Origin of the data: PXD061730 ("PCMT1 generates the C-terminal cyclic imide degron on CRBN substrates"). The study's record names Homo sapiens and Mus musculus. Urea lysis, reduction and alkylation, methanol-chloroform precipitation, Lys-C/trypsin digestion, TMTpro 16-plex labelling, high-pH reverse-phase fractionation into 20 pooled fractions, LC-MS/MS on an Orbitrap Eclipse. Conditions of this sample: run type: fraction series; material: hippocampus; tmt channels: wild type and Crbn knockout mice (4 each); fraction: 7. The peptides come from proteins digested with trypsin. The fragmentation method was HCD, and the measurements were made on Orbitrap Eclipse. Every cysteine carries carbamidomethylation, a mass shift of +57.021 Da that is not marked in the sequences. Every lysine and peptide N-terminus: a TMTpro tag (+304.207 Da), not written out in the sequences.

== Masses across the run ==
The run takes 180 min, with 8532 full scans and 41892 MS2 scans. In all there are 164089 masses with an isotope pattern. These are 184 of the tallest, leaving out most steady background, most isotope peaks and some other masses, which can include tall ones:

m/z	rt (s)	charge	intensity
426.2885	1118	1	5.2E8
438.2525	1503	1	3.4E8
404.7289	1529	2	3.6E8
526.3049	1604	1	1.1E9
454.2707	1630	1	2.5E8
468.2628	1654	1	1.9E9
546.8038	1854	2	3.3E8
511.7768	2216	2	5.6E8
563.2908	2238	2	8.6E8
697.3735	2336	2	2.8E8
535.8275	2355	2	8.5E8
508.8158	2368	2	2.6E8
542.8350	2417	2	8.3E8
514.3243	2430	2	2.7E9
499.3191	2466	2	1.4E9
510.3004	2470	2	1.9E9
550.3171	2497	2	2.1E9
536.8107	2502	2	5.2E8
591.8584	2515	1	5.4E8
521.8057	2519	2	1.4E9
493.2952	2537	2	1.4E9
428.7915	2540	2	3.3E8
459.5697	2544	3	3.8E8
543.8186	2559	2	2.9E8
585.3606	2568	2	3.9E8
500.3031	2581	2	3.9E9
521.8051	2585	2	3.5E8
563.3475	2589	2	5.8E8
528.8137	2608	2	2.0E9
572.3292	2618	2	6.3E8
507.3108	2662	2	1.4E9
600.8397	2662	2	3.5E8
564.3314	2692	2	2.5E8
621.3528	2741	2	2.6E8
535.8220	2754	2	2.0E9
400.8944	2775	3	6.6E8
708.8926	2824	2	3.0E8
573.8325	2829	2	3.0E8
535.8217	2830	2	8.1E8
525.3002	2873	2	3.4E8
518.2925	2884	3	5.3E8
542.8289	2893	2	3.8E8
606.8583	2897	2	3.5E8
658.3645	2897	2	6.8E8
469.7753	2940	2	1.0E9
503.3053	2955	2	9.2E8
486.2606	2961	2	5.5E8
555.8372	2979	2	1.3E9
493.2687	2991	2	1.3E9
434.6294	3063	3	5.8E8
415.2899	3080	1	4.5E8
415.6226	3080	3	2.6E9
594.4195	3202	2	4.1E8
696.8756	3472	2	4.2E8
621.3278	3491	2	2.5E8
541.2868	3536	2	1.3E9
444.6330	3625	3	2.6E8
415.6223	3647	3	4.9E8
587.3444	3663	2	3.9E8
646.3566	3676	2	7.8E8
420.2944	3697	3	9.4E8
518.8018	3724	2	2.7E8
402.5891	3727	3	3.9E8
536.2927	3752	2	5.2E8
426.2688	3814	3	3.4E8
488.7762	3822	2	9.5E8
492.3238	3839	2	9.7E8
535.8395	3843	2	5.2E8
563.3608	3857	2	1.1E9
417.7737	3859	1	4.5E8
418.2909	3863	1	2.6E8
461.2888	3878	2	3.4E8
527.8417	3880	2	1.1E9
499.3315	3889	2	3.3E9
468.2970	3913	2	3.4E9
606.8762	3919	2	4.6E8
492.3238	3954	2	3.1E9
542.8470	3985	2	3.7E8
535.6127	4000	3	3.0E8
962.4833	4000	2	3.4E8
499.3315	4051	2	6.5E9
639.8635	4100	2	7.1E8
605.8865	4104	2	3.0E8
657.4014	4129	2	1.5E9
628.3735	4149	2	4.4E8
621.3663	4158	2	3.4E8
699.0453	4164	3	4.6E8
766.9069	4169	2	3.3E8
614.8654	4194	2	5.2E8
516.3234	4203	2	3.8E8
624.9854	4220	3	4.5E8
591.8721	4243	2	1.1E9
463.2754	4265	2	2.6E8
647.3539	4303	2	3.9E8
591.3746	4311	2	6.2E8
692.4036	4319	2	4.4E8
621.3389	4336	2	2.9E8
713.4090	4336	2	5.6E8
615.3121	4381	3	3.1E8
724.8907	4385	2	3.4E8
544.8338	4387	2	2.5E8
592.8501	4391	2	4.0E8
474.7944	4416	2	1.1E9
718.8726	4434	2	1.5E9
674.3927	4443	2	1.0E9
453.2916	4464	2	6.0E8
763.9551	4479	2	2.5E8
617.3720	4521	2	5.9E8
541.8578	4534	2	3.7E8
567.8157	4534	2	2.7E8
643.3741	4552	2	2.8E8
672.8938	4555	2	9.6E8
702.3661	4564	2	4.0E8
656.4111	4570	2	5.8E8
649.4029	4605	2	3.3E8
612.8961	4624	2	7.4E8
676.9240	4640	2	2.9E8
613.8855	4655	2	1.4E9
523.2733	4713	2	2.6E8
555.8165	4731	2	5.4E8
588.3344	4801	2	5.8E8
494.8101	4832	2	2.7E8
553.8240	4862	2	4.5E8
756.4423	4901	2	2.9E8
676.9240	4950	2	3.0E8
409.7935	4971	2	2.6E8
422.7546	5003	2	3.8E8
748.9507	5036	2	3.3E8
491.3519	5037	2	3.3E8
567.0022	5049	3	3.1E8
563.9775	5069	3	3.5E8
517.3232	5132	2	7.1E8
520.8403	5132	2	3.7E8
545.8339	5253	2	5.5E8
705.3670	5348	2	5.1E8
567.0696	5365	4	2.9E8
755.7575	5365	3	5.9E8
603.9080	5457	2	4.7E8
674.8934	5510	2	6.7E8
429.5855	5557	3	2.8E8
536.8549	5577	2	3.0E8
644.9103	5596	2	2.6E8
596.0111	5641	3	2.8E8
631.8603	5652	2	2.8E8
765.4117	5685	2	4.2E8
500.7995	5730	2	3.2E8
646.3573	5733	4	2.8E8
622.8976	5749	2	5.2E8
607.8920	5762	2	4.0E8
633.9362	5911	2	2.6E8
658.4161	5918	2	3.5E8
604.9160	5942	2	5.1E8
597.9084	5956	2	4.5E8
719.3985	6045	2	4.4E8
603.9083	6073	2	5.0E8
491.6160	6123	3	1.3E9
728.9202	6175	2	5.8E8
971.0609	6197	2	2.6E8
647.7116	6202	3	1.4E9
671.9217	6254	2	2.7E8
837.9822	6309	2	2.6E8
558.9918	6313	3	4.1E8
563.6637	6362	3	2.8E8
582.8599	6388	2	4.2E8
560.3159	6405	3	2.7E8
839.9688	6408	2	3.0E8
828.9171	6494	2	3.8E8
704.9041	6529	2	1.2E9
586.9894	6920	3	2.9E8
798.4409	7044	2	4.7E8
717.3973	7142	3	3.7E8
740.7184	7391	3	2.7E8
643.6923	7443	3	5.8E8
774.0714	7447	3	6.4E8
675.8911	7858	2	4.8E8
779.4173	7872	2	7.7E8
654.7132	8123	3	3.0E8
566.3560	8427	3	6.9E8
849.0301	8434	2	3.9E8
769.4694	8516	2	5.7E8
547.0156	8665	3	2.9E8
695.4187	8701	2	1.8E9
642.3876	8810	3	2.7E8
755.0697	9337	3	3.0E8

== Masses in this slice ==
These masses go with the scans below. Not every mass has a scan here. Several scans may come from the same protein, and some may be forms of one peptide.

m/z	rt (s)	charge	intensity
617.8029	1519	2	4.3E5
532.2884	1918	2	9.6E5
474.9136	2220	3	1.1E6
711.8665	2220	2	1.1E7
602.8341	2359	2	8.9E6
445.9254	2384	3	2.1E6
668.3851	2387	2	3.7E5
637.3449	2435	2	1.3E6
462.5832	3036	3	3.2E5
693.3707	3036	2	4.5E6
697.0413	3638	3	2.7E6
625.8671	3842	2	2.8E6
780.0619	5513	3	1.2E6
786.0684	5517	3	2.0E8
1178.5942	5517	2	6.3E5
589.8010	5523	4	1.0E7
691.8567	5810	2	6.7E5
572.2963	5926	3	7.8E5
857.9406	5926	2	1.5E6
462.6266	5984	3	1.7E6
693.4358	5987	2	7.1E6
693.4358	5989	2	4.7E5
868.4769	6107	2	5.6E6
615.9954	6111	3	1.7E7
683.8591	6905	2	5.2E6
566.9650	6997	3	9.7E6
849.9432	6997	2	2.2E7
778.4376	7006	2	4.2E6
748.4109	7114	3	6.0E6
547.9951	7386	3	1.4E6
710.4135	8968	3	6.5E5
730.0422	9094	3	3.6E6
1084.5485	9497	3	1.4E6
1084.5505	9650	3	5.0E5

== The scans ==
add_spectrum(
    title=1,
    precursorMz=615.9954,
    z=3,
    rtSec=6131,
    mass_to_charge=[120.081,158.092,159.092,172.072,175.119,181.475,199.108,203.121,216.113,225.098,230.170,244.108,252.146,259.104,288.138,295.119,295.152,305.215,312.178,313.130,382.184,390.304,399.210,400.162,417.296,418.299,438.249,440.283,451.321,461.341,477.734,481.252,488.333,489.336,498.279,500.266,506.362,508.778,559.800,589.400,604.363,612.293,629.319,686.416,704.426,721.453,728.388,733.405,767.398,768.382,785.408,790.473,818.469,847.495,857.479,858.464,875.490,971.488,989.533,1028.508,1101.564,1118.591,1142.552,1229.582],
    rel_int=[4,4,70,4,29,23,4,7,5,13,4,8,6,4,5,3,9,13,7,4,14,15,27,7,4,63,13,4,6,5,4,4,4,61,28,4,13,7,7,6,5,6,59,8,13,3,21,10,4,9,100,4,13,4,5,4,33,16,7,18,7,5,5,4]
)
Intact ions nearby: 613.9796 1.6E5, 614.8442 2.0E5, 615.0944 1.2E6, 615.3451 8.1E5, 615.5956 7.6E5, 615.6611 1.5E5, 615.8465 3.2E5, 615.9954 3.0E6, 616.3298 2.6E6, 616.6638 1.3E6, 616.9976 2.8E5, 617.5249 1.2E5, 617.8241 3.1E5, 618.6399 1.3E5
Fragment matches: 175.119 y1 +R; 312.178 y2 +H; 399.210 y3 +S; 498.279 y4 +V; 629.319 y5 +M; 728.388 y6 +V; 785.408 y7 +G; 971.488 y8 +W; 1028.508 y9 +G; 1142.552 y10 +N; 1229.582 y11 +S; 418.299 b1 +L; 489.336 b2 +A; 704.426 b4 +QS; 818.469 b5 +N; 875.490 b6 +G; 1118.591 b8 +WG; 158.092 y1-NH3; 295.152 y2-NH3; 382.184 y3-NH3; 481.252 y4-NH3; 612.293 y5-NH3; 767.398 y7-H2O; 768.382 y7-NH3; 477.734 y8-NH3^2; 686.416 b4-H2O; 857.479 b6-H2O; 858.464 b6-NH3; 1101.564 b8-NH3; 390.304 a1; 461.341 a2; 589.400 a3; 790.473 a5; 847.495 a6; 172.072 internal NG; 216.113 internal GW-CO; 225.098 internal SH; 244.108 internal GW; 259.104 internal SNG; 288.138 internal GVM; 159.092 immonium W; 305.215 whole tag
Shortlist:
- LAQSNGWGVMVSHR	very strong
Protein: Alpha-enolase (Eno1, P17182) (or a close relative)

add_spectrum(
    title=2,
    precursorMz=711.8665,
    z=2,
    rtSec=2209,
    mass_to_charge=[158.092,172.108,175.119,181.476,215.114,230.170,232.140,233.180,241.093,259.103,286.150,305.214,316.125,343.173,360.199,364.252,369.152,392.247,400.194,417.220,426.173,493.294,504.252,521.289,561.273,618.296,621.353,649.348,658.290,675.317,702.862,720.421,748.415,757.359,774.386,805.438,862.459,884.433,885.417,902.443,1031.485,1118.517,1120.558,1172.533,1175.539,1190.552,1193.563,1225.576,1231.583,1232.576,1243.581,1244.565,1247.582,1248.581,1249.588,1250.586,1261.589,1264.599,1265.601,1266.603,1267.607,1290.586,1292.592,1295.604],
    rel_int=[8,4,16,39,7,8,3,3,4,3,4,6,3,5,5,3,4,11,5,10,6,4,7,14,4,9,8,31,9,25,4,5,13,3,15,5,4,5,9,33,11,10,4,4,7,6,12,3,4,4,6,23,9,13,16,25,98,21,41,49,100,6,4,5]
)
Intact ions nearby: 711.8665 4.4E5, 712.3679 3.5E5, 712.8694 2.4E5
Fragment matches: 175.119 y1 +R; 232.140 y2 +G; 360.199 y4 +GA; 417.220 y5 +G; 504.252 y6 +S; 561.273 y7 +G; 618.296 y8 +G; 675.317 y9 +G; 774.386 y10 +V; 902.443 y11 +Q; 1031.485 y12 +E; 392.247 b1 +S; 521.289 b2 +E; 649.348 b3 +Q; 748.415 b4 +V; 805.438 b5 +G; 862.459 b6 +G; 1120.558 b10; 158.092 y1-NH3; 215.114 y2-NH3; 286.150 y3-NH3; 343.173 y4-NH3; 400.194 y5-NH3; 658.290 y9-NH3; 757.359 y10-NH3; 884.433 y11-H2O; 885.417 y11-NH3; 1231.583 b12-NH3; 364.252 a1; 493.294 a2; 621.353 a3; 720.421 a4; 702.862 parent-H2O^2; 259.103 internal GGGS; 305.214 whole tag; 1232.576 b12-NH3 13C
Shortlist:
- SEQVGGGSGGAGR	very strong
Protein: Synapsin-1 (Syn1, O88935)

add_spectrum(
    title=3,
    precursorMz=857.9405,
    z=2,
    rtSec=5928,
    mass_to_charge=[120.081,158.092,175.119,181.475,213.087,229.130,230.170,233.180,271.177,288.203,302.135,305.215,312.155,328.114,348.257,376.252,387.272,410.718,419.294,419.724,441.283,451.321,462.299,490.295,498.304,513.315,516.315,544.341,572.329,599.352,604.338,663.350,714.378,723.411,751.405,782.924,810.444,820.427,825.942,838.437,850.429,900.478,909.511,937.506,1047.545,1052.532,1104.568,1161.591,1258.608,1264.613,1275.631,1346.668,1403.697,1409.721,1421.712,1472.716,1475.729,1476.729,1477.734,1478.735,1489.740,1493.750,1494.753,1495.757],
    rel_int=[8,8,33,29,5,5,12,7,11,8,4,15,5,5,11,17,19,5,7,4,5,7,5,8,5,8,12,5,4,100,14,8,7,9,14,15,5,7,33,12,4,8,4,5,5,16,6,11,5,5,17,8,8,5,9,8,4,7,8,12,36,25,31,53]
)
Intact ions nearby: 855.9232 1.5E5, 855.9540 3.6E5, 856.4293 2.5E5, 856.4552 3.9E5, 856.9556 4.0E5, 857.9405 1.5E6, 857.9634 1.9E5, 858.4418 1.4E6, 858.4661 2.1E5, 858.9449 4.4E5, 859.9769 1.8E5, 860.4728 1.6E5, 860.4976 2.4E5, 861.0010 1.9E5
Fragment matches: 175.119 y1 +R; 288.203 y2 +L; 387.272 y3 +V; 516.315 y4 +E; 663.350 y5 +M(+15.99); 376.252 b1 +A; 490.295 b2 +N; 604.338 b4 +GG; 751.405 b5 +F; 838.437 b6 +S; 937.506 b7 +V; 1052.532 b8 +D; 158.092 y1-NH3; 271.177 y2-NH3; 498.304 y4-H2O; 599.352 y5-CH4SO; 714.378 y6-CH4SO; 900.478 y8-CH4SO; 1047.545 y9-CH4SO; 1104.568 y10-CH4SO; 1161.591 y11-CH4SO; 1275.631 y12-CH4SO; 820.427 b6-H2O; 1264.613 b10-CH4SO; 348.257 a1; 462.299 a2; 723.411 a5; 810.444 a6; 909.511 a7; 825.942 parent-CH4SO^2; 302.135 internal SVD; 120.081 immonium F; 305.215 whole tag
Shortlist:
- ANGGFSVDM(+15.99)EVLR	very strong
Protein: Synapsin-1 (Syn1, O88935)

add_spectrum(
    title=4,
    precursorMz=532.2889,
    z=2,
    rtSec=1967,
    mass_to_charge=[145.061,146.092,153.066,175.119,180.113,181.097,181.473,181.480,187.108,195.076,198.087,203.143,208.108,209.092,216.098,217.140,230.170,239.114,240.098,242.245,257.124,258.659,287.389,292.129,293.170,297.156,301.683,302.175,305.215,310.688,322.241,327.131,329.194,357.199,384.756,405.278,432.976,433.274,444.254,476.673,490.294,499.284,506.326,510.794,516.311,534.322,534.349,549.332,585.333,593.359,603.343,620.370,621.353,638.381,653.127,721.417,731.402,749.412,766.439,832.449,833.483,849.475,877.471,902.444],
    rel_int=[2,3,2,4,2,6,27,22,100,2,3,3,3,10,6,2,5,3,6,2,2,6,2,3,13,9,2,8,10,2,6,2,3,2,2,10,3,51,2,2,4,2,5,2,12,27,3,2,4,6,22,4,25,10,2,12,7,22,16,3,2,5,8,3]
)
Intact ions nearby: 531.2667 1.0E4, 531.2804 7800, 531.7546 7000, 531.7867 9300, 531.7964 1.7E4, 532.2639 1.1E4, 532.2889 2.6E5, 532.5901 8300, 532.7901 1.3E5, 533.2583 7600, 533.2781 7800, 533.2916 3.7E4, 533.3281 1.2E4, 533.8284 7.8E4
Fragment matches: 187.108 y2 +PA; 433.274 b1 +Q; 534.322 b2 +T; 621.353 b3 +S; 749.412 b4 +Q; 877.471 b5 +Q; 297.156 y3-H2O; 516.311 b2-H2O; 603.343 b3-H2O; 731.402 b4-H2O; 405.278 a1; 506.326 a2; 593.359 a3; 721.417 a4; 849.475 a5; 198.087 internal SQ-H2O; 216.098 internal SQ; 257.124 internal QQ; 305.215 whole tag
Shortlist:
- QTSQQPA	strong
Protein: Synapsin-1 (Syn1, O88935)

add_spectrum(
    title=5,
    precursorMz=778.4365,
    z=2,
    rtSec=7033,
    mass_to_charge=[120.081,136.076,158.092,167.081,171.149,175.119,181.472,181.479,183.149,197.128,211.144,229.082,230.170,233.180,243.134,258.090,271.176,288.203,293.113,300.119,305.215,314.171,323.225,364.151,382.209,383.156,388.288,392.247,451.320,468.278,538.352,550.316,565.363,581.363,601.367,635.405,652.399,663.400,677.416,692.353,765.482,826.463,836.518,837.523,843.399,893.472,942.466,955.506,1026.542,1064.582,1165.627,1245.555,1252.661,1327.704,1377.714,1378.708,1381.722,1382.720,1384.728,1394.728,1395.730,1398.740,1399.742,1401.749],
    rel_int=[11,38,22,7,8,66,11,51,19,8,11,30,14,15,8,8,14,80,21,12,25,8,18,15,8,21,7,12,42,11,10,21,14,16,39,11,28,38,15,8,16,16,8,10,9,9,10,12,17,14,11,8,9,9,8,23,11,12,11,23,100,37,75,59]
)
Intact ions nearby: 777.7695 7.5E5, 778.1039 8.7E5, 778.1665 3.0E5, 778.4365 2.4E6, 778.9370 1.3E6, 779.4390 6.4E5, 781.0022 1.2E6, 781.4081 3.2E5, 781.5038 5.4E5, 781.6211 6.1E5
Fragment matches: 175.119 y1 +R; 288.203 y2 +L; 601.367 y5 +ALE; 893.472 y7 +YE; 392.247 b1 +S; 550.316 b3 +TG; 663.400 b4 +I; 826.463 b5 +Y; 955.506 b6 +E; 1026.542 b7 +A; 158.092 y1-NH3; 271.176 y2-NH3; 635.405 a4; 314.171 internal EAL; 364.151 internal YEA; 136.076 immonium Y; 305.215 whole tag
Shortlist:
- STGIYEALELR	very strong
Protein: Alpha-enolase (Eno1, P17182) (or a close relative)

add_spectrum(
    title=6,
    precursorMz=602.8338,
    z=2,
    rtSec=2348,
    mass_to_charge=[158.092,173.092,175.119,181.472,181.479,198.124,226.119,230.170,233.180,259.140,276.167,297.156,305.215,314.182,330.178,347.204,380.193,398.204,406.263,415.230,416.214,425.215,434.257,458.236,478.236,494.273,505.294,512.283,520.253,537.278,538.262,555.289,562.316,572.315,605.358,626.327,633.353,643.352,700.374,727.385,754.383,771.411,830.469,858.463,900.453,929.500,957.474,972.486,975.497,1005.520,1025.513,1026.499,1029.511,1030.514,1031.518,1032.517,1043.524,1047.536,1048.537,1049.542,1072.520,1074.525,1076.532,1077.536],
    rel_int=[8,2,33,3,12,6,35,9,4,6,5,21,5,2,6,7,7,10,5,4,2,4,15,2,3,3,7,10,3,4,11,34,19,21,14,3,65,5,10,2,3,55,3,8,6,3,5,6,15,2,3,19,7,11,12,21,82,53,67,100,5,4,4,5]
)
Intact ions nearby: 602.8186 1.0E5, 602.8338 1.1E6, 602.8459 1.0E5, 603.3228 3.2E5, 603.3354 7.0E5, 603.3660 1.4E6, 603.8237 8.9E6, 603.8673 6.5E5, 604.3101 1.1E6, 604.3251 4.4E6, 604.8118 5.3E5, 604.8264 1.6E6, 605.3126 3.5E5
Fragment matches: 175.119 y1 +R; 276.167 y2 +T; 347.204 y3 +A; 572.315 y5 +PQ; 643.352 y6 +A; 700.374 y7 +G; 771.411 y8 +A; 434.257 b1 +Q(+0.98); 505.294 b2 +A; 562.316 b3 +G; 633.353 b4 +A; 858.463 b6 +PQ; 929.500 b7 +A; 158.092 y1-NH3; 259.140 y2-NH3; 330.178 y3-NH3; 458.236 y4-NH3; 555.289 y5-NH3; 626.327 y6-NH3; 754.383 y8-NH3; 406.263 a1; 605.358 a4; 830.469 a6; 226.119 internal GAP; 297.156 internal APQ; 398.204 internal PQAT; 305.215 whole tag
Shortlist:
- Q(+0.98)AGAPQATR	very strong
Protein: Synapsin-1 (Syn1, O88935)

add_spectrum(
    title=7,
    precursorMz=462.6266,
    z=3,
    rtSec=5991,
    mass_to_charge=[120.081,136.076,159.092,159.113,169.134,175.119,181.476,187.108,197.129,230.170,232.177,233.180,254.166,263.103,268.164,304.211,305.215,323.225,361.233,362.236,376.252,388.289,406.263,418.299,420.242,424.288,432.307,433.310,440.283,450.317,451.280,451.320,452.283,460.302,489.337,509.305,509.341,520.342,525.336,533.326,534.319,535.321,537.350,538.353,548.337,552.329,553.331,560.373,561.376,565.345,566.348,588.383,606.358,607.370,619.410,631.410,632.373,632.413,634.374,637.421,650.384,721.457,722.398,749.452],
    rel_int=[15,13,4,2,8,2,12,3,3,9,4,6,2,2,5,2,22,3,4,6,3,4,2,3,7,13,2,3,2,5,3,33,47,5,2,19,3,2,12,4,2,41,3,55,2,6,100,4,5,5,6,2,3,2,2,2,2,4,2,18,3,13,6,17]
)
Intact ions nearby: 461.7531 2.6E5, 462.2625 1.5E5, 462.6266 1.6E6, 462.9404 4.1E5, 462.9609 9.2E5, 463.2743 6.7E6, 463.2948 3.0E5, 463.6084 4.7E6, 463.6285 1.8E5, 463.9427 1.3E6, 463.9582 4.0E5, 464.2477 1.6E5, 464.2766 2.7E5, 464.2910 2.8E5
Fragment matches: 451.320 y1 +K; 538.353 y2 +S; 637.421 y3 +V; 452.283 b1 +F; 553.331 b2 +T; 650.384 b3 +P; 749.452 b4 +V; 433.310 y1-H2O; 520.342 y2-H2O; 619.410 y3-H2O; 535.321 b2-H2O; 632.373 b3-H2O; 424.288 a1; 525.336 a2; 721.457 a4; 159.113 internal VS-CO; 169.134 internal PV-CO; 187.108 internal VS; 197.129 internal PV; 120.081 immonium F; 305.215 whole tag
Shortlist:
- FTPVVSK	very strong
Protein: Zyxin (Zyx, Q62523)

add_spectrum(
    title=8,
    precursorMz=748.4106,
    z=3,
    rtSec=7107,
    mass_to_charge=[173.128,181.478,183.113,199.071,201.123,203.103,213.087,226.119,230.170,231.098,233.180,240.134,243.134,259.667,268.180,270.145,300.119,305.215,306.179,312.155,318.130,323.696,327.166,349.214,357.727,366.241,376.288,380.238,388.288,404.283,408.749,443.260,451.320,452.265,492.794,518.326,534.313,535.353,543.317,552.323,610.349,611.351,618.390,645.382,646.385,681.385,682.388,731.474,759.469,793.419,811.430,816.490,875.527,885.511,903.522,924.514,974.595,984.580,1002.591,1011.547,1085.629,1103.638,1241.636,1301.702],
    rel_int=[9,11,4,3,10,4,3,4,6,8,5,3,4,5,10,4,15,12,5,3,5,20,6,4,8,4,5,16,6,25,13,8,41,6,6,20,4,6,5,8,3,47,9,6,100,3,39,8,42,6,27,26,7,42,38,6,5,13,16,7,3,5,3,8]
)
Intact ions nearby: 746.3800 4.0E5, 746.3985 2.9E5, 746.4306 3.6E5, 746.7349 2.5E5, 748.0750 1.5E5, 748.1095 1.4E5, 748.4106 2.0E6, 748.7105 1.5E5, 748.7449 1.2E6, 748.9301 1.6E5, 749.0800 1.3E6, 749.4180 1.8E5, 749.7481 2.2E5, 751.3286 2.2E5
Fragment matches: 451.320 y1 +K; 611.351 y2 +C; 306.179 y2^2; 682.388 y3 +A; 811.430 y4 +Q(+0.98); 924.514 y5 +I; 1011.547 y6 +S; 1241.636 y8 +TE; 404.283 b1 +V; 518.326 b2 +N; 646.385 b3 +Q; 759.469 b4 +I; 816.490 b5 +G; 903.522 b6 +S; 1002.591 b7 +V; 1103.638 b8 +T; 793.419 y4-H2O; 885.511 b6-H2O; 984.580 b7-H2O; 1085.629 b8-H2O; 1301.702 b10-H2O; 376.288 a1; 618.390 a3; 731.474 a4; 875.527 a6; 974.595 a7; 173.128 internal VT-CO; 183.113 internal VT-H2O; 201.123 internal VT; 203.103 internal TE-CO; 213.087 internal TE-H2O; 231.098 internal TE; 243.134 internal IQ(+0.98); 300.119 internal TES-H2O; 318.130 internal TES; 305.215 whole tag
Shortlist:
- VNQIGSVTESIQ(+0.98)ACK	weak
- VNQIGSVTESLQ(+0.98)ACK	weak
Protein: Alpha-enolase (Eno1, P17182) (or a close relative)

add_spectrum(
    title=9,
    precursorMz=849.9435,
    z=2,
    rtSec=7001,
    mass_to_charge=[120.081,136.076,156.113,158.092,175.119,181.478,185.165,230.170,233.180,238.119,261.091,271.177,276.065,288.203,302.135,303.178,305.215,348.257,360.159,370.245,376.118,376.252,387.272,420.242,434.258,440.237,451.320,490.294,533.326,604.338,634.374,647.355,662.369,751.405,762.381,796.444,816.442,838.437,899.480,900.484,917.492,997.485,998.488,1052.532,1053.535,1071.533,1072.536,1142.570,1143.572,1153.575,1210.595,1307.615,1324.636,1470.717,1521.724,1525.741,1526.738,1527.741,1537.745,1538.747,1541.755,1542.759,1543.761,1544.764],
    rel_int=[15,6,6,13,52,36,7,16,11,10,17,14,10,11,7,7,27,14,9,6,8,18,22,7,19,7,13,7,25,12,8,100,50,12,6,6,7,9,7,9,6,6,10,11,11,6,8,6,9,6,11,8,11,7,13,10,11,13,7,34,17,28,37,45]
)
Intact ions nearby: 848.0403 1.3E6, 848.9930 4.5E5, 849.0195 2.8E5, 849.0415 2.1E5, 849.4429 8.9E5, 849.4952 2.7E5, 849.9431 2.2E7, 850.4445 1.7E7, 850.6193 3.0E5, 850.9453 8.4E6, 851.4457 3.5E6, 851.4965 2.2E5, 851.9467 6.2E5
Against scan 3, this peptide measures about 15.99 Da lighter. Recurring here: scan 3's b2, b4, b5, b6, b8, y1, y2 and y3. Shifted by that mass: scan 3's y5 to 647.355.
Fragment matches: 175.119 y1 +R; 288.203 y2 +L; 387.272 y3 +V; 647.355 y5 +ME; 762.381 y6 +D; 376.252 b1 +A; 490.294 b2 +N; 604.338 b4 +GG; 751.405 b5 +F; 838.437 b6 +S; 1052.532 b8 +VD; 158.092 y1-NH3; 271.177 y2-NH3; 370.245 y3-NH3; 348.257 a1; 302.135 internal SVD; 360.159 internal MEV; 376.118 internal DME; 120.081 immonium F; 305.215 whole tag; 1053.535 b8 13C
Shortlist:
- ANGGFSVDMEVLR	very strong
Protein: Synapsin-1 (Syn1, O88935)

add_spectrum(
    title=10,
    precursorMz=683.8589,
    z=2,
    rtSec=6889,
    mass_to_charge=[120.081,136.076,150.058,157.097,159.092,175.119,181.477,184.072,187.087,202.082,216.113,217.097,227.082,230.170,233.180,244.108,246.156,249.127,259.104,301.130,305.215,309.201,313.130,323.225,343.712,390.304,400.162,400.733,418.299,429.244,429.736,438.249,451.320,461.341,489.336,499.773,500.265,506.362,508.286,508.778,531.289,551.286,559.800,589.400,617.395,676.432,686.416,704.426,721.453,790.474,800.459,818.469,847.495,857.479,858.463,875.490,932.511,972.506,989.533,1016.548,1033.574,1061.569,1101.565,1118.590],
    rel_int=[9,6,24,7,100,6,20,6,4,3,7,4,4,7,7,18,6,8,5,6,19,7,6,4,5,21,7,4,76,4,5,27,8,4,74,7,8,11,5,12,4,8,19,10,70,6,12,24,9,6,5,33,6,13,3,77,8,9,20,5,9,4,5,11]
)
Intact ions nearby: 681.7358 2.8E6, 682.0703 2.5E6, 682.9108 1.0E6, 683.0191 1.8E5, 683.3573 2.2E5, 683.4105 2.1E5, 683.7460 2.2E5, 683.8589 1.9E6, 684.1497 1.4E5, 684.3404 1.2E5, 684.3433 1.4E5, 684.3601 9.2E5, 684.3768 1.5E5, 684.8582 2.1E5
Against scan 1, the neutral mass is about 479.26 Da lighter. Shared peaks include that scan's b1, b2, b4, b5, b6 and b8. Moved by the same mass: that scan's y5 to 150.058 (y1 here), y6 to 249.127 (y2 here).
Fragment matches: 150.058 y1 +M; 249.127 y2 +V; 418.299 b1 +L; 489.336 b2 +A; 617.395 b3 +Q; 704.426 b4 +S; 818.469 b5 +N; 875.490 b6 +G; 1061.569 b7 +W; 1118.590 b8 +G; 686.416 b4-H2O; 800.459 b5-H2O; 857.479 b6-H2O; 858.463 b6-NH3; 1101.565 b8-NH3; 390.304 a1; 461.341 a2; 589.400 a3; 676.432 a4; 790.474 a5; 847.495 a6; 1033.574 a7; 157.097 internal GV; 184.072 internal SN-H2O; 202.082 internal SN; 216.113 internal GW-CO; 244.108 internal GW; 259.104 internal SNG; 301.130 internal GWG; 159.092 immonium W; 305.215 whole tag
Shortlist:
- LAQSNGWGVM	very strong
Protein: Alpha-enolase (Eno1, P17182) (or a close relative)

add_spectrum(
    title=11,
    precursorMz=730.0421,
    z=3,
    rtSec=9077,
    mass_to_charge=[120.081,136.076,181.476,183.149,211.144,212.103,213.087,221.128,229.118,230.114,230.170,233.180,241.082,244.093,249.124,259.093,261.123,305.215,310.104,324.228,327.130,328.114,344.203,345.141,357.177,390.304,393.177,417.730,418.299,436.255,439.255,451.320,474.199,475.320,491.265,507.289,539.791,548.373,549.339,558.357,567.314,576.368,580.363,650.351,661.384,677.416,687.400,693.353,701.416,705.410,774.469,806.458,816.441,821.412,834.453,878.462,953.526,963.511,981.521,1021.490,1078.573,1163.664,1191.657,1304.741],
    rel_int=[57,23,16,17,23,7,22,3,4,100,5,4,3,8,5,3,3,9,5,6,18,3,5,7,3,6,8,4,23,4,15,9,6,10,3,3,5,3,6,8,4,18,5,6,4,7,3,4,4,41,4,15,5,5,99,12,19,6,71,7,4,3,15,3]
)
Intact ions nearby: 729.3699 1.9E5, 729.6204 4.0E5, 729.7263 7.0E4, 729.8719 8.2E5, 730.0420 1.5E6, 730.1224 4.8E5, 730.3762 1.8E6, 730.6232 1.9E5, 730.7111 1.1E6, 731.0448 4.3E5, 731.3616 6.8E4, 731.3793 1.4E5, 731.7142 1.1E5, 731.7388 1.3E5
Fragment matches: 230.114 y2 +PN; 393.177 y3 +Y; 418.299 b1 +L; 475.320 b2 +G; 576.368 b3 +T; 705.410 b4 +E; 834.453 b5 +E; 981.521 b6 +F; 1078.573 b7 +P; 1191.657 b8 +L; 1304.741 b9 +I; 212.103 y2-H2O; 213.087 y2-NH3; 558.357 b3-H2O; 687.400 b4-H2O; 816.441 b5-H2O; 963.511 b6-H2O; 390.304 a1; 548.373 a3; 677.416 a4; 806.458 a5; 953.526 a6; 1163.664 a8; 183.149 internal PL-CO; 211.144 internal PL; 221.128 internal TF-CO; 229.118 internal ID; 241.082 internal EE-H2O; 244.093 internal DQ; 249.124 internal TF; 259.093 internal EE; 261.123 internal YP; 324.228 internal PLI; 327.130 internal DQT-H2O; 345.141 internal DQT; 357.177 internal IDQ; 439.255 internal PLID; 567.314 internal PLIDQ; 120.081 immonium F; 136.076 immonium Y; 305.215 whole tag
Shortlist:
- LGTEEFPLIDQTFYPN	very strong
Protein: Synapsin-1 (Syn1, O88935)

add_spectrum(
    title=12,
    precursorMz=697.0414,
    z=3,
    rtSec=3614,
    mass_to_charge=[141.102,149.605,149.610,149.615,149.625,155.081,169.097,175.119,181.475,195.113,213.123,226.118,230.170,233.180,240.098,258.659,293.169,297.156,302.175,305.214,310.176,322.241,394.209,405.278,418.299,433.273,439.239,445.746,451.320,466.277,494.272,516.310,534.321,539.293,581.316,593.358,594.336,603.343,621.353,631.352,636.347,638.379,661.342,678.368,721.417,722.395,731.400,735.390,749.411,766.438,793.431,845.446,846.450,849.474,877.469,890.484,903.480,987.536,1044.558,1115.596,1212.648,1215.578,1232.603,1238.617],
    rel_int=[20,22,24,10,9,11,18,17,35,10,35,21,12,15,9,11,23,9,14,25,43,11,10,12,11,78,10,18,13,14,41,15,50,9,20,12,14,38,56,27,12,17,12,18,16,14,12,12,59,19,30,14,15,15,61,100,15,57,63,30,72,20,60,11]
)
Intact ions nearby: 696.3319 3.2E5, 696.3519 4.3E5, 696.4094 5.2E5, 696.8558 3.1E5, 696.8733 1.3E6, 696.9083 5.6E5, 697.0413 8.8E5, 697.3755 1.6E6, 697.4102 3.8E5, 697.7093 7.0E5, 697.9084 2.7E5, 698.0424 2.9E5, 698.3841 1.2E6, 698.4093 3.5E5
Relative to scan 4, the neutral mass is about 1025.54 Da heavier. The peaks in common include that scan's b1, b2, b3, b4 and b5. Shifted by that mass: scan 4's y2 to 1212.648 (y12 here).
Fragment matches: 213.123 y2 +PP; 310.176 y3 +P; 466.277 y4 +R; 594.336 y5 +Q; 722.395 y6 +Q; 793.431 y7 +A; 890.484 y8 +P; 445.746 y8^2; 987.536 y9 +P; 494.272 y9^2; 1044.558 y10 +G; 1115.596 y11 +A; 1212.648 y12 +P; 433.273 b1 +Q; 534.321 b2 +T; 621.353 b3 +S; 749.411 b4 +Q; 877.469 b5 +Q; 195.113 y2-H2O; 516.310 b2-H2O; 603.343 b3-H2O; 731.400 b4-H2O; 405.278 a1; 593.358 a3; 721.417 a4; 849.474 a5; 141.102 internal PA-CO; 155.081 internal GP; 169.097 internal PA; 226.118 internal QP; 297.156 internal QPA; 394.209 internal PPAQ; 581.316 internal PAQQR; 678.368 internal PPAQQR; 305.214 whole tag
Shortlist:
- QTSQQPAGPPAQQRPPP	very strong
Protein: Synapsin-1 (Syn1, O88935)

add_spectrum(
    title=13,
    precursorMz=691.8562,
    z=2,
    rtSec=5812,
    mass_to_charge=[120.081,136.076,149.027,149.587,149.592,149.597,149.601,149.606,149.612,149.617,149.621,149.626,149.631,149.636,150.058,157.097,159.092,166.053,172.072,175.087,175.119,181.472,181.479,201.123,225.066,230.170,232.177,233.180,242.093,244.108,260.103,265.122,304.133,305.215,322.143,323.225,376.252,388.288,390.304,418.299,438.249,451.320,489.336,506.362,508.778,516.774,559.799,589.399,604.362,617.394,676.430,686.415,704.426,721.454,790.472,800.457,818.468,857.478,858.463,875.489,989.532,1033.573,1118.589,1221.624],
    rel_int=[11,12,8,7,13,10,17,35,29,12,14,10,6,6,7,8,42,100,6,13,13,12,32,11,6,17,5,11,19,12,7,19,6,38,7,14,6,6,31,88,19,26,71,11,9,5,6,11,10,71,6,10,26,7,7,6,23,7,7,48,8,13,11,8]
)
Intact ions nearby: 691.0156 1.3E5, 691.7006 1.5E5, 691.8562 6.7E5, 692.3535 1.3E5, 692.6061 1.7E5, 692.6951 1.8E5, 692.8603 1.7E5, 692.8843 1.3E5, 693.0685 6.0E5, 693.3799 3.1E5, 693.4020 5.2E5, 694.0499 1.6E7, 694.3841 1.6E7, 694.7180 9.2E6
Compared with scan 10, this peptide measures about 15.99 Da heavier. The peaks in common include that scan's b1, b2, b3, b4, b5, b6 and b8. Moved by the same mass: that scan's y1 to 166.053, y2 to 265.122.
Fragment matches: 166.053 y1 +M(+15.99); 265.122 y2 +V; 322.143 y3 +G; 418.299 b1 +L; 489.336 b2 +A; 617.394 b3 +Q; 704.426 b4 +S; 818.468 b5 +N; 875.489 b6 +G; 1118.589 b8 +WG; 201.123 y2-CH4SO; 304.133 y3-H2O; 686.415 b4-H2O; 800.457 b5-H2O; 857.478 b6-H2O; 858.463 b6-NH3; 390.304 a1; 589.399 a3; 676.430 a4; 790.472 a5; 157.097 internal GV; 172.072 internal NG; 244.108 internal GW; 159.092 immonium W; 305.215 whole tag
Shortlist:
- LAQSNGWGVM(+15.99)	very strong
Protein: Alpha-enolase (Eno1, P17182) (or a close relative)

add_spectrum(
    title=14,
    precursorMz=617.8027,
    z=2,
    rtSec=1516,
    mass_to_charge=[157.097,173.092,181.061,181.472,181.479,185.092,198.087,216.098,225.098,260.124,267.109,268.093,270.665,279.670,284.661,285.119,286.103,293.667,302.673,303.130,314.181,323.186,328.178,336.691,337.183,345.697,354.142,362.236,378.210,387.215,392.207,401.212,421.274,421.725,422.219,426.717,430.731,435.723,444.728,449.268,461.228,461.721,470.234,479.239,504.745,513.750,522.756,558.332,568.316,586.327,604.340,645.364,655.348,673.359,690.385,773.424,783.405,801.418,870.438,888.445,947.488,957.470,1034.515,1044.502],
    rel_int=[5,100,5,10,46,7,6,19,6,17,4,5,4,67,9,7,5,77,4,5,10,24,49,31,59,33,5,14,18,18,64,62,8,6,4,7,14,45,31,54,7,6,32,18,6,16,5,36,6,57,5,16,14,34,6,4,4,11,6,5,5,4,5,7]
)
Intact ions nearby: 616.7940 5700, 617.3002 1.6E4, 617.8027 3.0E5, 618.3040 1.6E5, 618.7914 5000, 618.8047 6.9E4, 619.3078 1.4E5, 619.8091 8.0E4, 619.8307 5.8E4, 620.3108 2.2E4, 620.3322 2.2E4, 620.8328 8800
Fragment matches: 173.092 y2 +PG; 260.124 y3 +S; 362.236 b1 +G; 449.268 b2 +S; 586.327 b3 +H; 673.359 b4 +S; 801.418 b5 +Q; 401.212 b5^2; 888.445 b6 +S; 444.728 b6^2; 568.316 b3-H2O; 655.348 b4-H2O; 783.405 b5-H2O; 392.207 b5-H2O^2; 870.438 b6-H2O; 435.723 b6-H2O^2; 957.470 b7-H2O; 479.239 b7-H2O^2; 1044.502 b8-H2O; 522.756 b8-H2O^2; 421.274 a2; 558.332 a3; 645.364 a4; 773.424 a5; 157.097 internal SP-CO; 185.092 internal SP; 198.087 internal SQ-H2O; 216.098 internal SQ; 225.098 internal SH; 285.119 internal SQS-H2O; 303.130 internal SQS
Shortlist:
- GSHSQSSSPG	very strong
Protein: Synapsin-1 (Syn1, O88935)

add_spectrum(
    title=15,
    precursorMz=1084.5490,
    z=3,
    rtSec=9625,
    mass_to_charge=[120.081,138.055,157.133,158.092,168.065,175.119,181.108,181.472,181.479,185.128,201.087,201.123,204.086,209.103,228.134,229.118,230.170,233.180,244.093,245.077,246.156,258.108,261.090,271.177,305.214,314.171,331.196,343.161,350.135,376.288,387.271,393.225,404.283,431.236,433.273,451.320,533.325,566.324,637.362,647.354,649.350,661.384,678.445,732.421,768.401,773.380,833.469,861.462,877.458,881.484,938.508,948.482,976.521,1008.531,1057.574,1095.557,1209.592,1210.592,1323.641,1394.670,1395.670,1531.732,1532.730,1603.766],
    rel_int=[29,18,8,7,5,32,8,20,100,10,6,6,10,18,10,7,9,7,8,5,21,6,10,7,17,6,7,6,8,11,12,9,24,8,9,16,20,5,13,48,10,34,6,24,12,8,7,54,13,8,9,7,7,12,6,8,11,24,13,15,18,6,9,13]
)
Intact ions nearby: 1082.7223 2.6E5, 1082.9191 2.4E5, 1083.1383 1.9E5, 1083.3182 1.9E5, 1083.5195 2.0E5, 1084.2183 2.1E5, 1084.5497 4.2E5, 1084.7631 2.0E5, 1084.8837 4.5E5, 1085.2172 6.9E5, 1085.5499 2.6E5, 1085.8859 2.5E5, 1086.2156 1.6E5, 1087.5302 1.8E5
Against scan 9, this peptide measures about 1552.75 Da heavier. Shared peaks include scan 9's y1, y3 and y5.
Fragment matches: 175.119 y1 +R; 387.271 y3 +VL; 647.354 y5 +ME; 948.482 y8 +SVD; 1209.592 y11 +GGF; 1323.641 y12 +N; 1394.670 y13 +A; 1531.732 y14 +H; 404.283 b1 +V; 533.325 b2 +E; 661.384 b3 +Q; 732.421 b4 +A; 861.462 b5 +E; 1008.531 b6 +F; 1095.557 b7 +S; 1210.592 b8 +D; 158.092 y1-NH3; 271.177 y2-NH3; 376.288 a1; 833.469 a5; 181.108 internal AH-CO; 201.087 internal AE; 201.123 internal DL-CO; 209.103 internal AH; 228.134 internal LN; 229.118 internal DL; 258.108 internal EQ; 261.090 internal ME; 343.161 internal DLN; 350.135 internal FSD; 120.081 immonium F; 305.214 whole tag; 1395.670 y13 13C; 1532.730 y14 13C
Shortlist:
- VEQAEFSDLNLVAHANGGFSVDMEVLR	moderate
- VEQAEFSDLNLVAHANGGFVSDMEVLR	very weak
Protein: Synapsin-1 (Syn1, O88935), if the peptide is right

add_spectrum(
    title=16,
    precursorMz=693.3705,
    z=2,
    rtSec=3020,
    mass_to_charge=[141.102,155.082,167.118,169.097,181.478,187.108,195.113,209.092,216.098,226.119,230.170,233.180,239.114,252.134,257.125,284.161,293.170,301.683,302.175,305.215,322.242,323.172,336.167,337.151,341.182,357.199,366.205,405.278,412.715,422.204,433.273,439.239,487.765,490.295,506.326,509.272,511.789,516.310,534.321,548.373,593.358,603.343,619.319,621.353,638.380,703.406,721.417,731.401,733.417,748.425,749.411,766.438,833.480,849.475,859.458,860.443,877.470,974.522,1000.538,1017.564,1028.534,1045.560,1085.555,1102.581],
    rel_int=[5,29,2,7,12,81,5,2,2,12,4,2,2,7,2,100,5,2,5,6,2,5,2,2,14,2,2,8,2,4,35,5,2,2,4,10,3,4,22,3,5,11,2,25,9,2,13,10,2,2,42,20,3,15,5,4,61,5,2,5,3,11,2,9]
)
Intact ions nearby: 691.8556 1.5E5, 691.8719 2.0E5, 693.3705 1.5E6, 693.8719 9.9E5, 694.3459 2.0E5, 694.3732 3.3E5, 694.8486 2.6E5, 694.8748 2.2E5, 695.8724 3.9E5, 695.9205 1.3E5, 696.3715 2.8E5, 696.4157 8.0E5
Compared with scan 4, this peptide measures about 322.16 Da heavier. Shared peaks include that scan's b1, b2, b3, b4, b5 and y2.
Fragment matches: 187.108 y2 +PA; 284.161 y3 +P; 341.182 y4 +G; 509.272 y6 +PA; 433.273 b1 +Q; 534.321 b2 +T; 621.353 b3 +S; 749.411 b4 +Q; 877.470 b5 +Q; 974.522 b6 +P; 1045.560 b7 +A; 1102.581 b8 +G; 169.097 y2-H2O; 323.172 y4-H2O; 516.310 b2-H2O; 603.343 b3-H2O; 731.401 b4-H2O; 859.458 b5-H2O; 860.443 b5-NH3; 1028.534 b7-NH3; 1085.555 b8-NH3; 405.278 a1; 506.326 a2; 593.358 a3; 721.417 a4; 849.475 a5; 1017.564 a7; 155.082 internal GP; 167.118 internal PP-CO; 195.113 internal PP; 216.098 internal SQ; 226.119 internal QP; 252.134 internal GPP; 257.125 internal QQ; 305.215 whole tag
Shortlist:
- QTSQQPAGPPA	very strong
Protein: Synapsin-1 (Syn1, O88935)

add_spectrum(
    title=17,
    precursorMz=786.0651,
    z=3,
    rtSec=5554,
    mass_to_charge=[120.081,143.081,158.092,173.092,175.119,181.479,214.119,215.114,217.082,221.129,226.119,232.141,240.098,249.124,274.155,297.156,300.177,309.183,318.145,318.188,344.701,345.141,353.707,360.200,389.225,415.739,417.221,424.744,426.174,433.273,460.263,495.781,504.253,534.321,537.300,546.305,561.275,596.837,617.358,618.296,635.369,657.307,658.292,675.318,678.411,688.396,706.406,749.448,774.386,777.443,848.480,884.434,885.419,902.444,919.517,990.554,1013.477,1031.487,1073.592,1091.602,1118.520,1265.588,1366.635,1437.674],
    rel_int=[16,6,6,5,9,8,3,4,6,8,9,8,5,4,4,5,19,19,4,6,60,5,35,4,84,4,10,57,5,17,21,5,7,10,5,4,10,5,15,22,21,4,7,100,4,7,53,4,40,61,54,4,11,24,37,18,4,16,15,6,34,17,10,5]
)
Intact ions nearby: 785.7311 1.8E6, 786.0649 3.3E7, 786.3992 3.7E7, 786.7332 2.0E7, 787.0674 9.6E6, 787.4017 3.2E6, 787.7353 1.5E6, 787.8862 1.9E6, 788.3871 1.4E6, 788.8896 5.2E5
Relative to scan 2, the neutral mass is about 933.46 Da heavier. The peaks in common include scan 2's y5, y6, y7, y8, y9, y10, y11 and y12.
Fragment matches: 175.119 y1 +R; 232.141 y2 +G; 360.200 y4 +GA; 417.221 y5 +G; 504.253 y6 +S; 561.275 y7 +G; 618.296 y8 +G; 675.318 y9 +G; 774.386 y10 +V; 902.444 y11 +Q; 1031.487 y12 +E; 1118.520 y13 +S; 1265.588 y14 +F; 1366.635 y15 +T; 1437.674 y16 +A; 433.273 b1 +Q; 534.321 b2 +T; 635.369 b3 +T; 706.406 b4 +A; 777.443 b5 +A; 848.480 b6 +A; 919.517 b7 +A; 990.554 b8 +A; 1091.602 b9 +T; 158.092 y1-NH3; 215.114 y2-NH3; 657.307 y9-H2O; 658.292 y9-NH3; 884.434 y11-H2O; 885.419 y11-NH3; 1013.477 y12-H2O; 617.358 b3-H2O; 688.396 b4-H2O; 1073.592 b9-H2O; 678.411 a4; 749.448 a5; 143.081 internal AA; 173.092 internal TA; 214.119 internal AAA; 217.082 internal SE; 221.129 internal TF-CO; 249.124 internal TF; 345.141 internal SEQ; 120.081 immonium F
Shortlist:
- QTTAAAAATFSEQVGGGSGGAGR	very strong
Protein: Synapsin-1 (Syn1, O88935)

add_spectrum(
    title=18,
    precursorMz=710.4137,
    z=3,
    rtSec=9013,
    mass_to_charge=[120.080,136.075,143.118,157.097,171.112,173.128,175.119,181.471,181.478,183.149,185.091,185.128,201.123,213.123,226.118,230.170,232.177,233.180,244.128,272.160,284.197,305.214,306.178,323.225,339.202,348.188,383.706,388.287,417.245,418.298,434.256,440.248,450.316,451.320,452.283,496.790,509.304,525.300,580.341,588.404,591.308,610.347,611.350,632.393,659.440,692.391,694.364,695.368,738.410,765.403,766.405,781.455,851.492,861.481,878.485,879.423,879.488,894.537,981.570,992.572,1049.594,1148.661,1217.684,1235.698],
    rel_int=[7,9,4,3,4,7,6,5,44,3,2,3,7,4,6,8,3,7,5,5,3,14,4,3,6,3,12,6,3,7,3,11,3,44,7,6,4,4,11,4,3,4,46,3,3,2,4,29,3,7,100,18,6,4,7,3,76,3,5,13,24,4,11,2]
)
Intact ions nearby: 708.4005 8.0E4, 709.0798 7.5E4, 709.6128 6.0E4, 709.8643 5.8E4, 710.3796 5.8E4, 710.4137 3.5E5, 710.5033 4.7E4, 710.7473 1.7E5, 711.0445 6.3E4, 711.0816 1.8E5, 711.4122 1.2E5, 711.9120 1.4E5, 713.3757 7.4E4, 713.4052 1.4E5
Fragment matches: 451.320 y1 +K; 611.350 y2 +C; 306.178 y2^2; 781.455 y4 +AV; 894.537 y5 +L; 981.570 y6 +S; 452.283 b1 +F; 509.304 b2 +G; 580.341 b3 +A; 695.368 b4 +N(+0.98); 766.405 b5 +A; 879.488 b6 +I; 992.572 b7 +L; 1049.594 b8 +G; 1148.661 b9 +V; 1235.698 b10 +S; 861.481 b6-H2O; 1217.684 b10-H2O; 738.410 a5; 851.492 a6; 143.118 internal LG-CO; 157.097 internal GV; 171.112 internal LG; 173.128 internal SL-CO; 185.128 internal AI; 201.123 internal SL; 226.118 internal GVS-H2O; 244.128 internal GVS; 272.160 internal SLA; 284.197 internal ILG; 120.080 immonium F; 305.214 whole tag
Shortlist:
- FGAN(+0.98)AILGVSLAVCK	very strong
Protein: Alpha-enolase (Eno1, P17182) (or a close relative)

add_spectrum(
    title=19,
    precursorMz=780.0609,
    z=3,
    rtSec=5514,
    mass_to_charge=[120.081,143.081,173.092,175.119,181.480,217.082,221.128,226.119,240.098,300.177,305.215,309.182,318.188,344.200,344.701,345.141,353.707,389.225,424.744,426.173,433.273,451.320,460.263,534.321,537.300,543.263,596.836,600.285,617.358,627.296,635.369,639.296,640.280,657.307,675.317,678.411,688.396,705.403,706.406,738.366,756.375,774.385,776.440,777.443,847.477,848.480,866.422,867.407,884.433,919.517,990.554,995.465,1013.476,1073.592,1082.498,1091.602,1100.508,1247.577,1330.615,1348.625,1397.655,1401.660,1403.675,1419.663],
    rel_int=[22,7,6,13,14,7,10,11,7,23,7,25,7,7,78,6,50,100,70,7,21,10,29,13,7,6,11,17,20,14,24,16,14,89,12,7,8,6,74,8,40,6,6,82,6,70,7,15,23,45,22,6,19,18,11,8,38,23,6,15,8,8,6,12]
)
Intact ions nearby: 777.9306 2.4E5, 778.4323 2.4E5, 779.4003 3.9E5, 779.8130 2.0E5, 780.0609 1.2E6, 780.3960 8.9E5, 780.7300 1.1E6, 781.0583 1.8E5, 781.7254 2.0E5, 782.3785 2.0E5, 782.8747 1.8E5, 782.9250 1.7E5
Against scan 17, the neutral mass is about 18.01 Da lighter. The peaks in common include scan 17's b3, b4, b5, b6, b7, b8, b9 and y1. Shifted by that mass: scan 17's y7 to 543.263, y8 to 600.285, y9 to 657.307, y10 to 756.375, y11 to 884.433.
Fragment matches: 175.119 y1 +R; 543.263 y7; 600.285 y8 +G; 657.307 y9 +G; 756.375 y10 +V; 884.433 y11 +Q; 1013.476 y12 +E; 1100.508 y13 +S; 1247.577 y14 +F; 1348.625 y15 +T; 1419.663 y16 +A; 433.273 b1 +Q; 534.321 b2 +T; 635.369 b3 +T; 706.406 b4 +A; 777.443 b5 +A; 848.480 b6 +A; 919.517 b7 +A; 990.554 b8 +A; 1091.602 b9 +T; 639.296 y9-H2O; 640.280 y9-NH3; 738.366 y10-H2O; 866.422 y11-H2O; 867.407 y11-NH3; 995.465 y12-H2O; 1082.498 y13-H2O; 1330.615 y15-H2O; 1401.660 y16-H2O; 617.358 b3-H2O; 688.396 b4-H2O; 1073.592 b9-H2O; 678.411 a4; 774.385 parent-NH3^3; 143.081 internal AA; 173.092 internal TA; 217.082 internal SE; 345.141 internal SEQ; 120.081 immonium F; 305.215 whole tag
Shortlist:
- QTTAAAAATFSEQVGGGS(-18.01)GGAGR	moderate
Protein: Synapsin-1 (Syn1, O88935), if the peptide is right

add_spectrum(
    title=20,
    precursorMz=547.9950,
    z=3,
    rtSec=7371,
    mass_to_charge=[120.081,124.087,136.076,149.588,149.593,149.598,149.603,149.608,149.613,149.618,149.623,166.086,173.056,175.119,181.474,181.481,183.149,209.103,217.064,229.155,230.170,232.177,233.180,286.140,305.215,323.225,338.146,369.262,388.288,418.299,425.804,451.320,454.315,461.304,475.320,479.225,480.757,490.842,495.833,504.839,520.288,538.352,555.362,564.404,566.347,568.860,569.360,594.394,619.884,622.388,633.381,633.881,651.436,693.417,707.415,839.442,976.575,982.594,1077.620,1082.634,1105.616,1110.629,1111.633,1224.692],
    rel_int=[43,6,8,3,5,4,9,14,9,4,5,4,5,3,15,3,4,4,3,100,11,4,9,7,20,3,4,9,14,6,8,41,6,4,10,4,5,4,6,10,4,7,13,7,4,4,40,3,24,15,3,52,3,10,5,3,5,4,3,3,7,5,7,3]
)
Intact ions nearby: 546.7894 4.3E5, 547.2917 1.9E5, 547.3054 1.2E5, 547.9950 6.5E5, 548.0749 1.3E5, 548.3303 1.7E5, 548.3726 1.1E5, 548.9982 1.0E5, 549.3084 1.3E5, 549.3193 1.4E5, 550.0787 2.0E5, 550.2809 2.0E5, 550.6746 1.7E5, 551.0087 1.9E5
Fragment matches: 229.155 y2 +PL; 369.262 b1^2 +K; 425.804 b2^2 +L; 454.315 b3^2 +G; 504.839 b4^2 +T; 569.360 b5^2 +E; 633.881 b6^2 +E; 707.415 b7^2 +F; 495.833 b4-H2O^2; 120.081 immonium F; 305.215 whole tag
Shortlist:
- KLGTEEFPL	very strong
Protein: Synapsin-1 (Syn1, O88935)

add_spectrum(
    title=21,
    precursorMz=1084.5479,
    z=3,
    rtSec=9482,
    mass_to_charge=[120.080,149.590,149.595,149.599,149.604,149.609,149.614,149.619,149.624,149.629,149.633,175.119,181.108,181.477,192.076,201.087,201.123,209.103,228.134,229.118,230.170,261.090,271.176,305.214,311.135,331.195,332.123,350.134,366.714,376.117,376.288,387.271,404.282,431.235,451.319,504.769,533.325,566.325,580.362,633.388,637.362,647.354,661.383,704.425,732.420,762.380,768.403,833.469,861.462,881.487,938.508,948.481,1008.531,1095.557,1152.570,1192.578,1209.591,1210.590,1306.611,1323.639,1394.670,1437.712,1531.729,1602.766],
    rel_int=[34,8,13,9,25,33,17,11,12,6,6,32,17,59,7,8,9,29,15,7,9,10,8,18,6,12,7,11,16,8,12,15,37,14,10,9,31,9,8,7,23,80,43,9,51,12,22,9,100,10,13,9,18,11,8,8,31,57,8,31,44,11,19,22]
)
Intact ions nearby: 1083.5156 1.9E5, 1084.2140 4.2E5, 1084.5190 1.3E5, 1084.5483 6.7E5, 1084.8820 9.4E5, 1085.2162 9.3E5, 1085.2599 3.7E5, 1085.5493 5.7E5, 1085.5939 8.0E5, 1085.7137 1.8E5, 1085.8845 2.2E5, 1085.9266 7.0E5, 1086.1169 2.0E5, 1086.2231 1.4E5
Relative to scan 9, the neutral mass is about 1552.75 Da heavier. The peaks in common include scan 9's y1, y3, y5 and y6.
Fragment matches: 175.119 y1 +R; 387.271 y3 +VL; 647.354 y5 +ME; 762.380 y6 +D; 948.481 y8 +SV; 1152.570 y10 +GF; 1209.591 y11 +G; 1323.639 y12 +N; 1394.670 y13 +A; 1531.729 y14 +H; 1602.766 y15 +A; 404.282 b1 +V; 533.325 b2 +E; 661.383 b3 +Q; 732.420 b4 +A; 861.462 b5 +E; 1008.531 b6 +F; 1095.557 b7 +S; 1210.590 b8 +D; 1437.712 b10 +LN; 271.176 y2-NH3; 1306.611 y12-NH3; 1192.578 b8-H2O; 376.288 a1; 633.388 a3; 704.425 a4; 833.469 a5; 181.108 internal AH-CO; 201.087 internal AE; 201.123 internal DL-CO; 209.103 internal AH; 228.134 internal LN; 229.118 internal DL; 261.090 internal ME; 332.123 internal FSD-H2O; 350.134 internal FSD; 376.117 internal DME; 120.080 immonium F; 305.214 whole tag
Shortlist:
- VEQAEFSDLNLVAHANGGFSVDMEVLR	moderate
- VEQAEFSDLNLVAHANGGFVSDMEVLR	very weak
Protein: Synapsin-1 (Syn1, O88935), if the peptide is right

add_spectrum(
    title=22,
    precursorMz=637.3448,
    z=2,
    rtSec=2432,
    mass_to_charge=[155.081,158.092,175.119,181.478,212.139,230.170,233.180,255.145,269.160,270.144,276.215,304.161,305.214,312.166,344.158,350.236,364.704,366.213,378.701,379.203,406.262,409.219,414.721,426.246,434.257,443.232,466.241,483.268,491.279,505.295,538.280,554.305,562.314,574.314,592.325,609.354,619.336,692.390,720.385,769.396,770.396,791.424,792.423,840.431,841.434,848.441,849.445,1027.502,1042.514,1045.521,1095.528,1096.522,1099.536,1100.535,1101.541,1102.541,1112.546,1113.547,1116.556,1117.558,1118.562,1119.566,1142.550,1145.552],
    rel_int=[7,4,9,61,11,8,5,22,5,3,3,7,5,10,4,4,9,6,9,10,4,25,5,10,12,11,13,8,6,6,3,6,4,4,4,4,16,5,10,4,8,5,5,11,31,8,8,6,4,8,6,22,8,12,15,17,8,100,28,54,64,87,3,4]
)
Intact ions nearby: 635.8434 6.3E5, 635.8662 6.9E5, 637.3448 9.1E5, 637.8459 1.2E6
Fragment matches: 175.119 y1 +R; 426.246 y4 +PGP; 483.268 y5 +G; 554.305 y6 +A; 769.396 y8 +SQ; 840.431 y9 +A; 434.257 b1 +Q(+0.98); 505.295 b2 +A; 592.325 b3 +S; 720.385 b4 +Q; 791.424 b5 +A; 848.441 b6 +G; 158.092 y1-NH3; 255.145 y2-NH3; 312.166 y3-NH3; 409.219 y4-NH3; 466.241 y5-NH3; 574.314 b3-H2O; 406.262 a1; 692.390 a4; 305.214 whole tag; 849.445 b6 13C
Shortlist:
- Q(+0.98)ASQAGPGPR	very strong
Protein: Synapsin-1 (Syn1, O88935)

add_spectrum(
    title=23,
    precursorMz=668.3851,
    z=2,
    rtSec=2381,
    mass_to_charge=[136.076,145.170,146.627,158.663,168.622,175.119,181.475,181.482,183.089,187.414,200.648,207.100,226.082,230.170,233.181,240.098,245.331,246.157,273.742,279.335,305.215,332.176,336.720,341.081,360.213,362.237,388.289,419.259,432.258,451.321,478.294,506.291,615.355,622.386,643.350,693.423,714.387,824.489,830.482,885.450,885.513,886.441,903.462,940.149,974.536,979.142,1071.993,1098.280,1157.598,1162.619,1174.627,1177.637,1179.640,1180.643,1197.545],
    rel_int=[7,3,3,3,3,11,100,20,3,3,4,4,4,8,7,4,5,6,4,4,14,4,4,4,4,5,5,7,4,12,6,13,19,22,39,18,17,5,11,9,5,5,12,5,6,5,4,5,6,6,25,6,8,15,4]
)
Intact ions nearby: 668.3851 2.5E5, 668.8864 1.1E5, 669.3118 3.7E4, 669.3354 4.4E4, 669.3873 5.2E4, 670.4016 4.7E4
Fragment matches: 451.321 y1 +K; 622.386 y3 +GN; 693.423 y4 +A; 830.482 y5 +H; 974.536 y7 +GS; 362.237 b1 +G; 419.259 b2 +G; 506.291 b3 +S; 643.350 b4 +H; 714.387 b5 +A; 885.450 b7 +GN; 478.294 a3; 615.355 a4; 305.215 whole tag
Shortlist:
- GGSHAGNK	very strong
Protein: Alpha-enolase (Eno1, P17182) (or a close relative)

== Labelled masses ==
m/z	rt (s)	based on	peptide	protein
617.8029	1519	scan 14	GSHSQSSSPG	Syn1
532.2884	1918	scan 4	QTSQQPA	Syn1
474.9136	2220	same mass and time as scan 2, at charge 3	SEQVGGGSGGAGR	Syn1
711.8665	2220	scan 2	SEQVGGGSGGAGR	Syn1
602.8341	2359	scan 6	Q(+0.98)AGAPQATR	Syn1
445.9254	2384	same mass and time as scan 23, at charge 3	GGSHAGNK	Eno1 (or a close relative)
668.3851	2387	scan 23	GGSHAGNK	Eno1 (or a close relative)
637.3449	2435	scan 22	Q(+0.98)ASQAGPGPR	Syn1
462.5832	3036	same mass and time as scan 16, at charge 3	QTSQQPAGPPA	Syn1
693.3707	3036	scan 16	QTSQQPAGPPA	Syn1
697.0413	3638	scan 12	QTSQQPAGPPAQQRPPP	Syn1
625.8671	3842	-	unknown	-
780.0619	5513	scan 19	QTTAAAAATFSEQVGGGS(-18.01)GGAGR (uncertain)	Syn1, if the peptide is right
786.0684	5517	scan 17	QTTAAAAATFSEQVGGGSGGAGR	Syn1
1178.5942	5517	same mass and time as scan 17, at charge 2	QTTAAAAATFSEQVGGGSGGAGR	Syn1
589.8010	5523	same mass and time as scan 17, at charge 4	QTTAAAAATFSEQVGGGSGGAGR	Syn1
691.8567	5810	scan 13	LAQSNGWGVM(+15.99)	Eno1 (or a close relative)
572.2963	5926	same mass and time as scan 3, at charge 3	ANGGFSVDM(+15.99)EVLR	Syn1
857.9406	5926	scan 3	ANGGFSVDM(+15.99)EVLR	Syn1
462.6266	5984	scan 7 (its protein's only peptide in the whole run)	FTPVVSK	Zyx (rests on one peptide)
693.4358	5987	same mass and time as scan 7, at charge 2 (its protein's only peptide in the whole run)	FTPVVSK	Zyx (rests on one peptide)
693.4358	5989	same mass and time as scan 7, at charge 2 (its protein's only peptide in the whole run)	FTPVVSK	Zyx (rests on one peptide)
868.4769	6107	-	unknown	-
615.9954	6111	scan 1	LAQSNGWGVMVSHR	Eno1 (or a close relative)
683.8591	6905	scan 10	LAQSNGWGVM	Eno1 (or a close relative)
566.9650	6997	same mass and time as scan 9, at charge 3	ANGGFSVDMEVLR	Syn1
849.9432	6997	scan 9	ANGGFSVDMEVLR	Syn1
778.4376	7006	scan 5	STGIYEALELR	Eno1 (or a close relative)
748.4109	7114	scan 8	VNQIGSVTESIQ(+0.98)ACK (I or L uncertain)	Eno1 (or a close relative)
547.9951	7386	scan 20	KLGTEEFPL	Syn1
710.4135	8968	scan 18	FGAN(+0.98)AILGVSLAVCK	Eno1 (or a close relative)
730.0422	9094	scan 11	LGTEEFPLIDQTFYPN	Syn1
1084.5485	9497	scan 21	VEQAEFSDLNLVAHANGGFSVDMEVLR (uncertain)	Syn1, if the peptide is right
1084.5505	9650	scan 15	VEQAEFSDLNLVAHANGGFSVDMEVLR (uncertain)	Syn1, if the peptide is right

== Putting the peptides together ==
- Scans 1, 5, 8, 10, 13, 18 and 23: 6 peptides of Alpha-enolase (Eno1, P17182). These scans cover residues 40-50, 106-120, 155-162 and 344-372 of its 434 residues. Each could also come from a close relative.
- Scans 2, 3, 4, 6, 9, 11, 12, 14, 16, 17, 20 and 22: 11 peptides of Synapsin-1 (Syn1, O88935). These scans cover residues 86-108, 157-169, 238-254, 431-440, 447-463, 557-565 and 603-612 of its 706 residues. Scans 15, 19 and 21 may belong here too.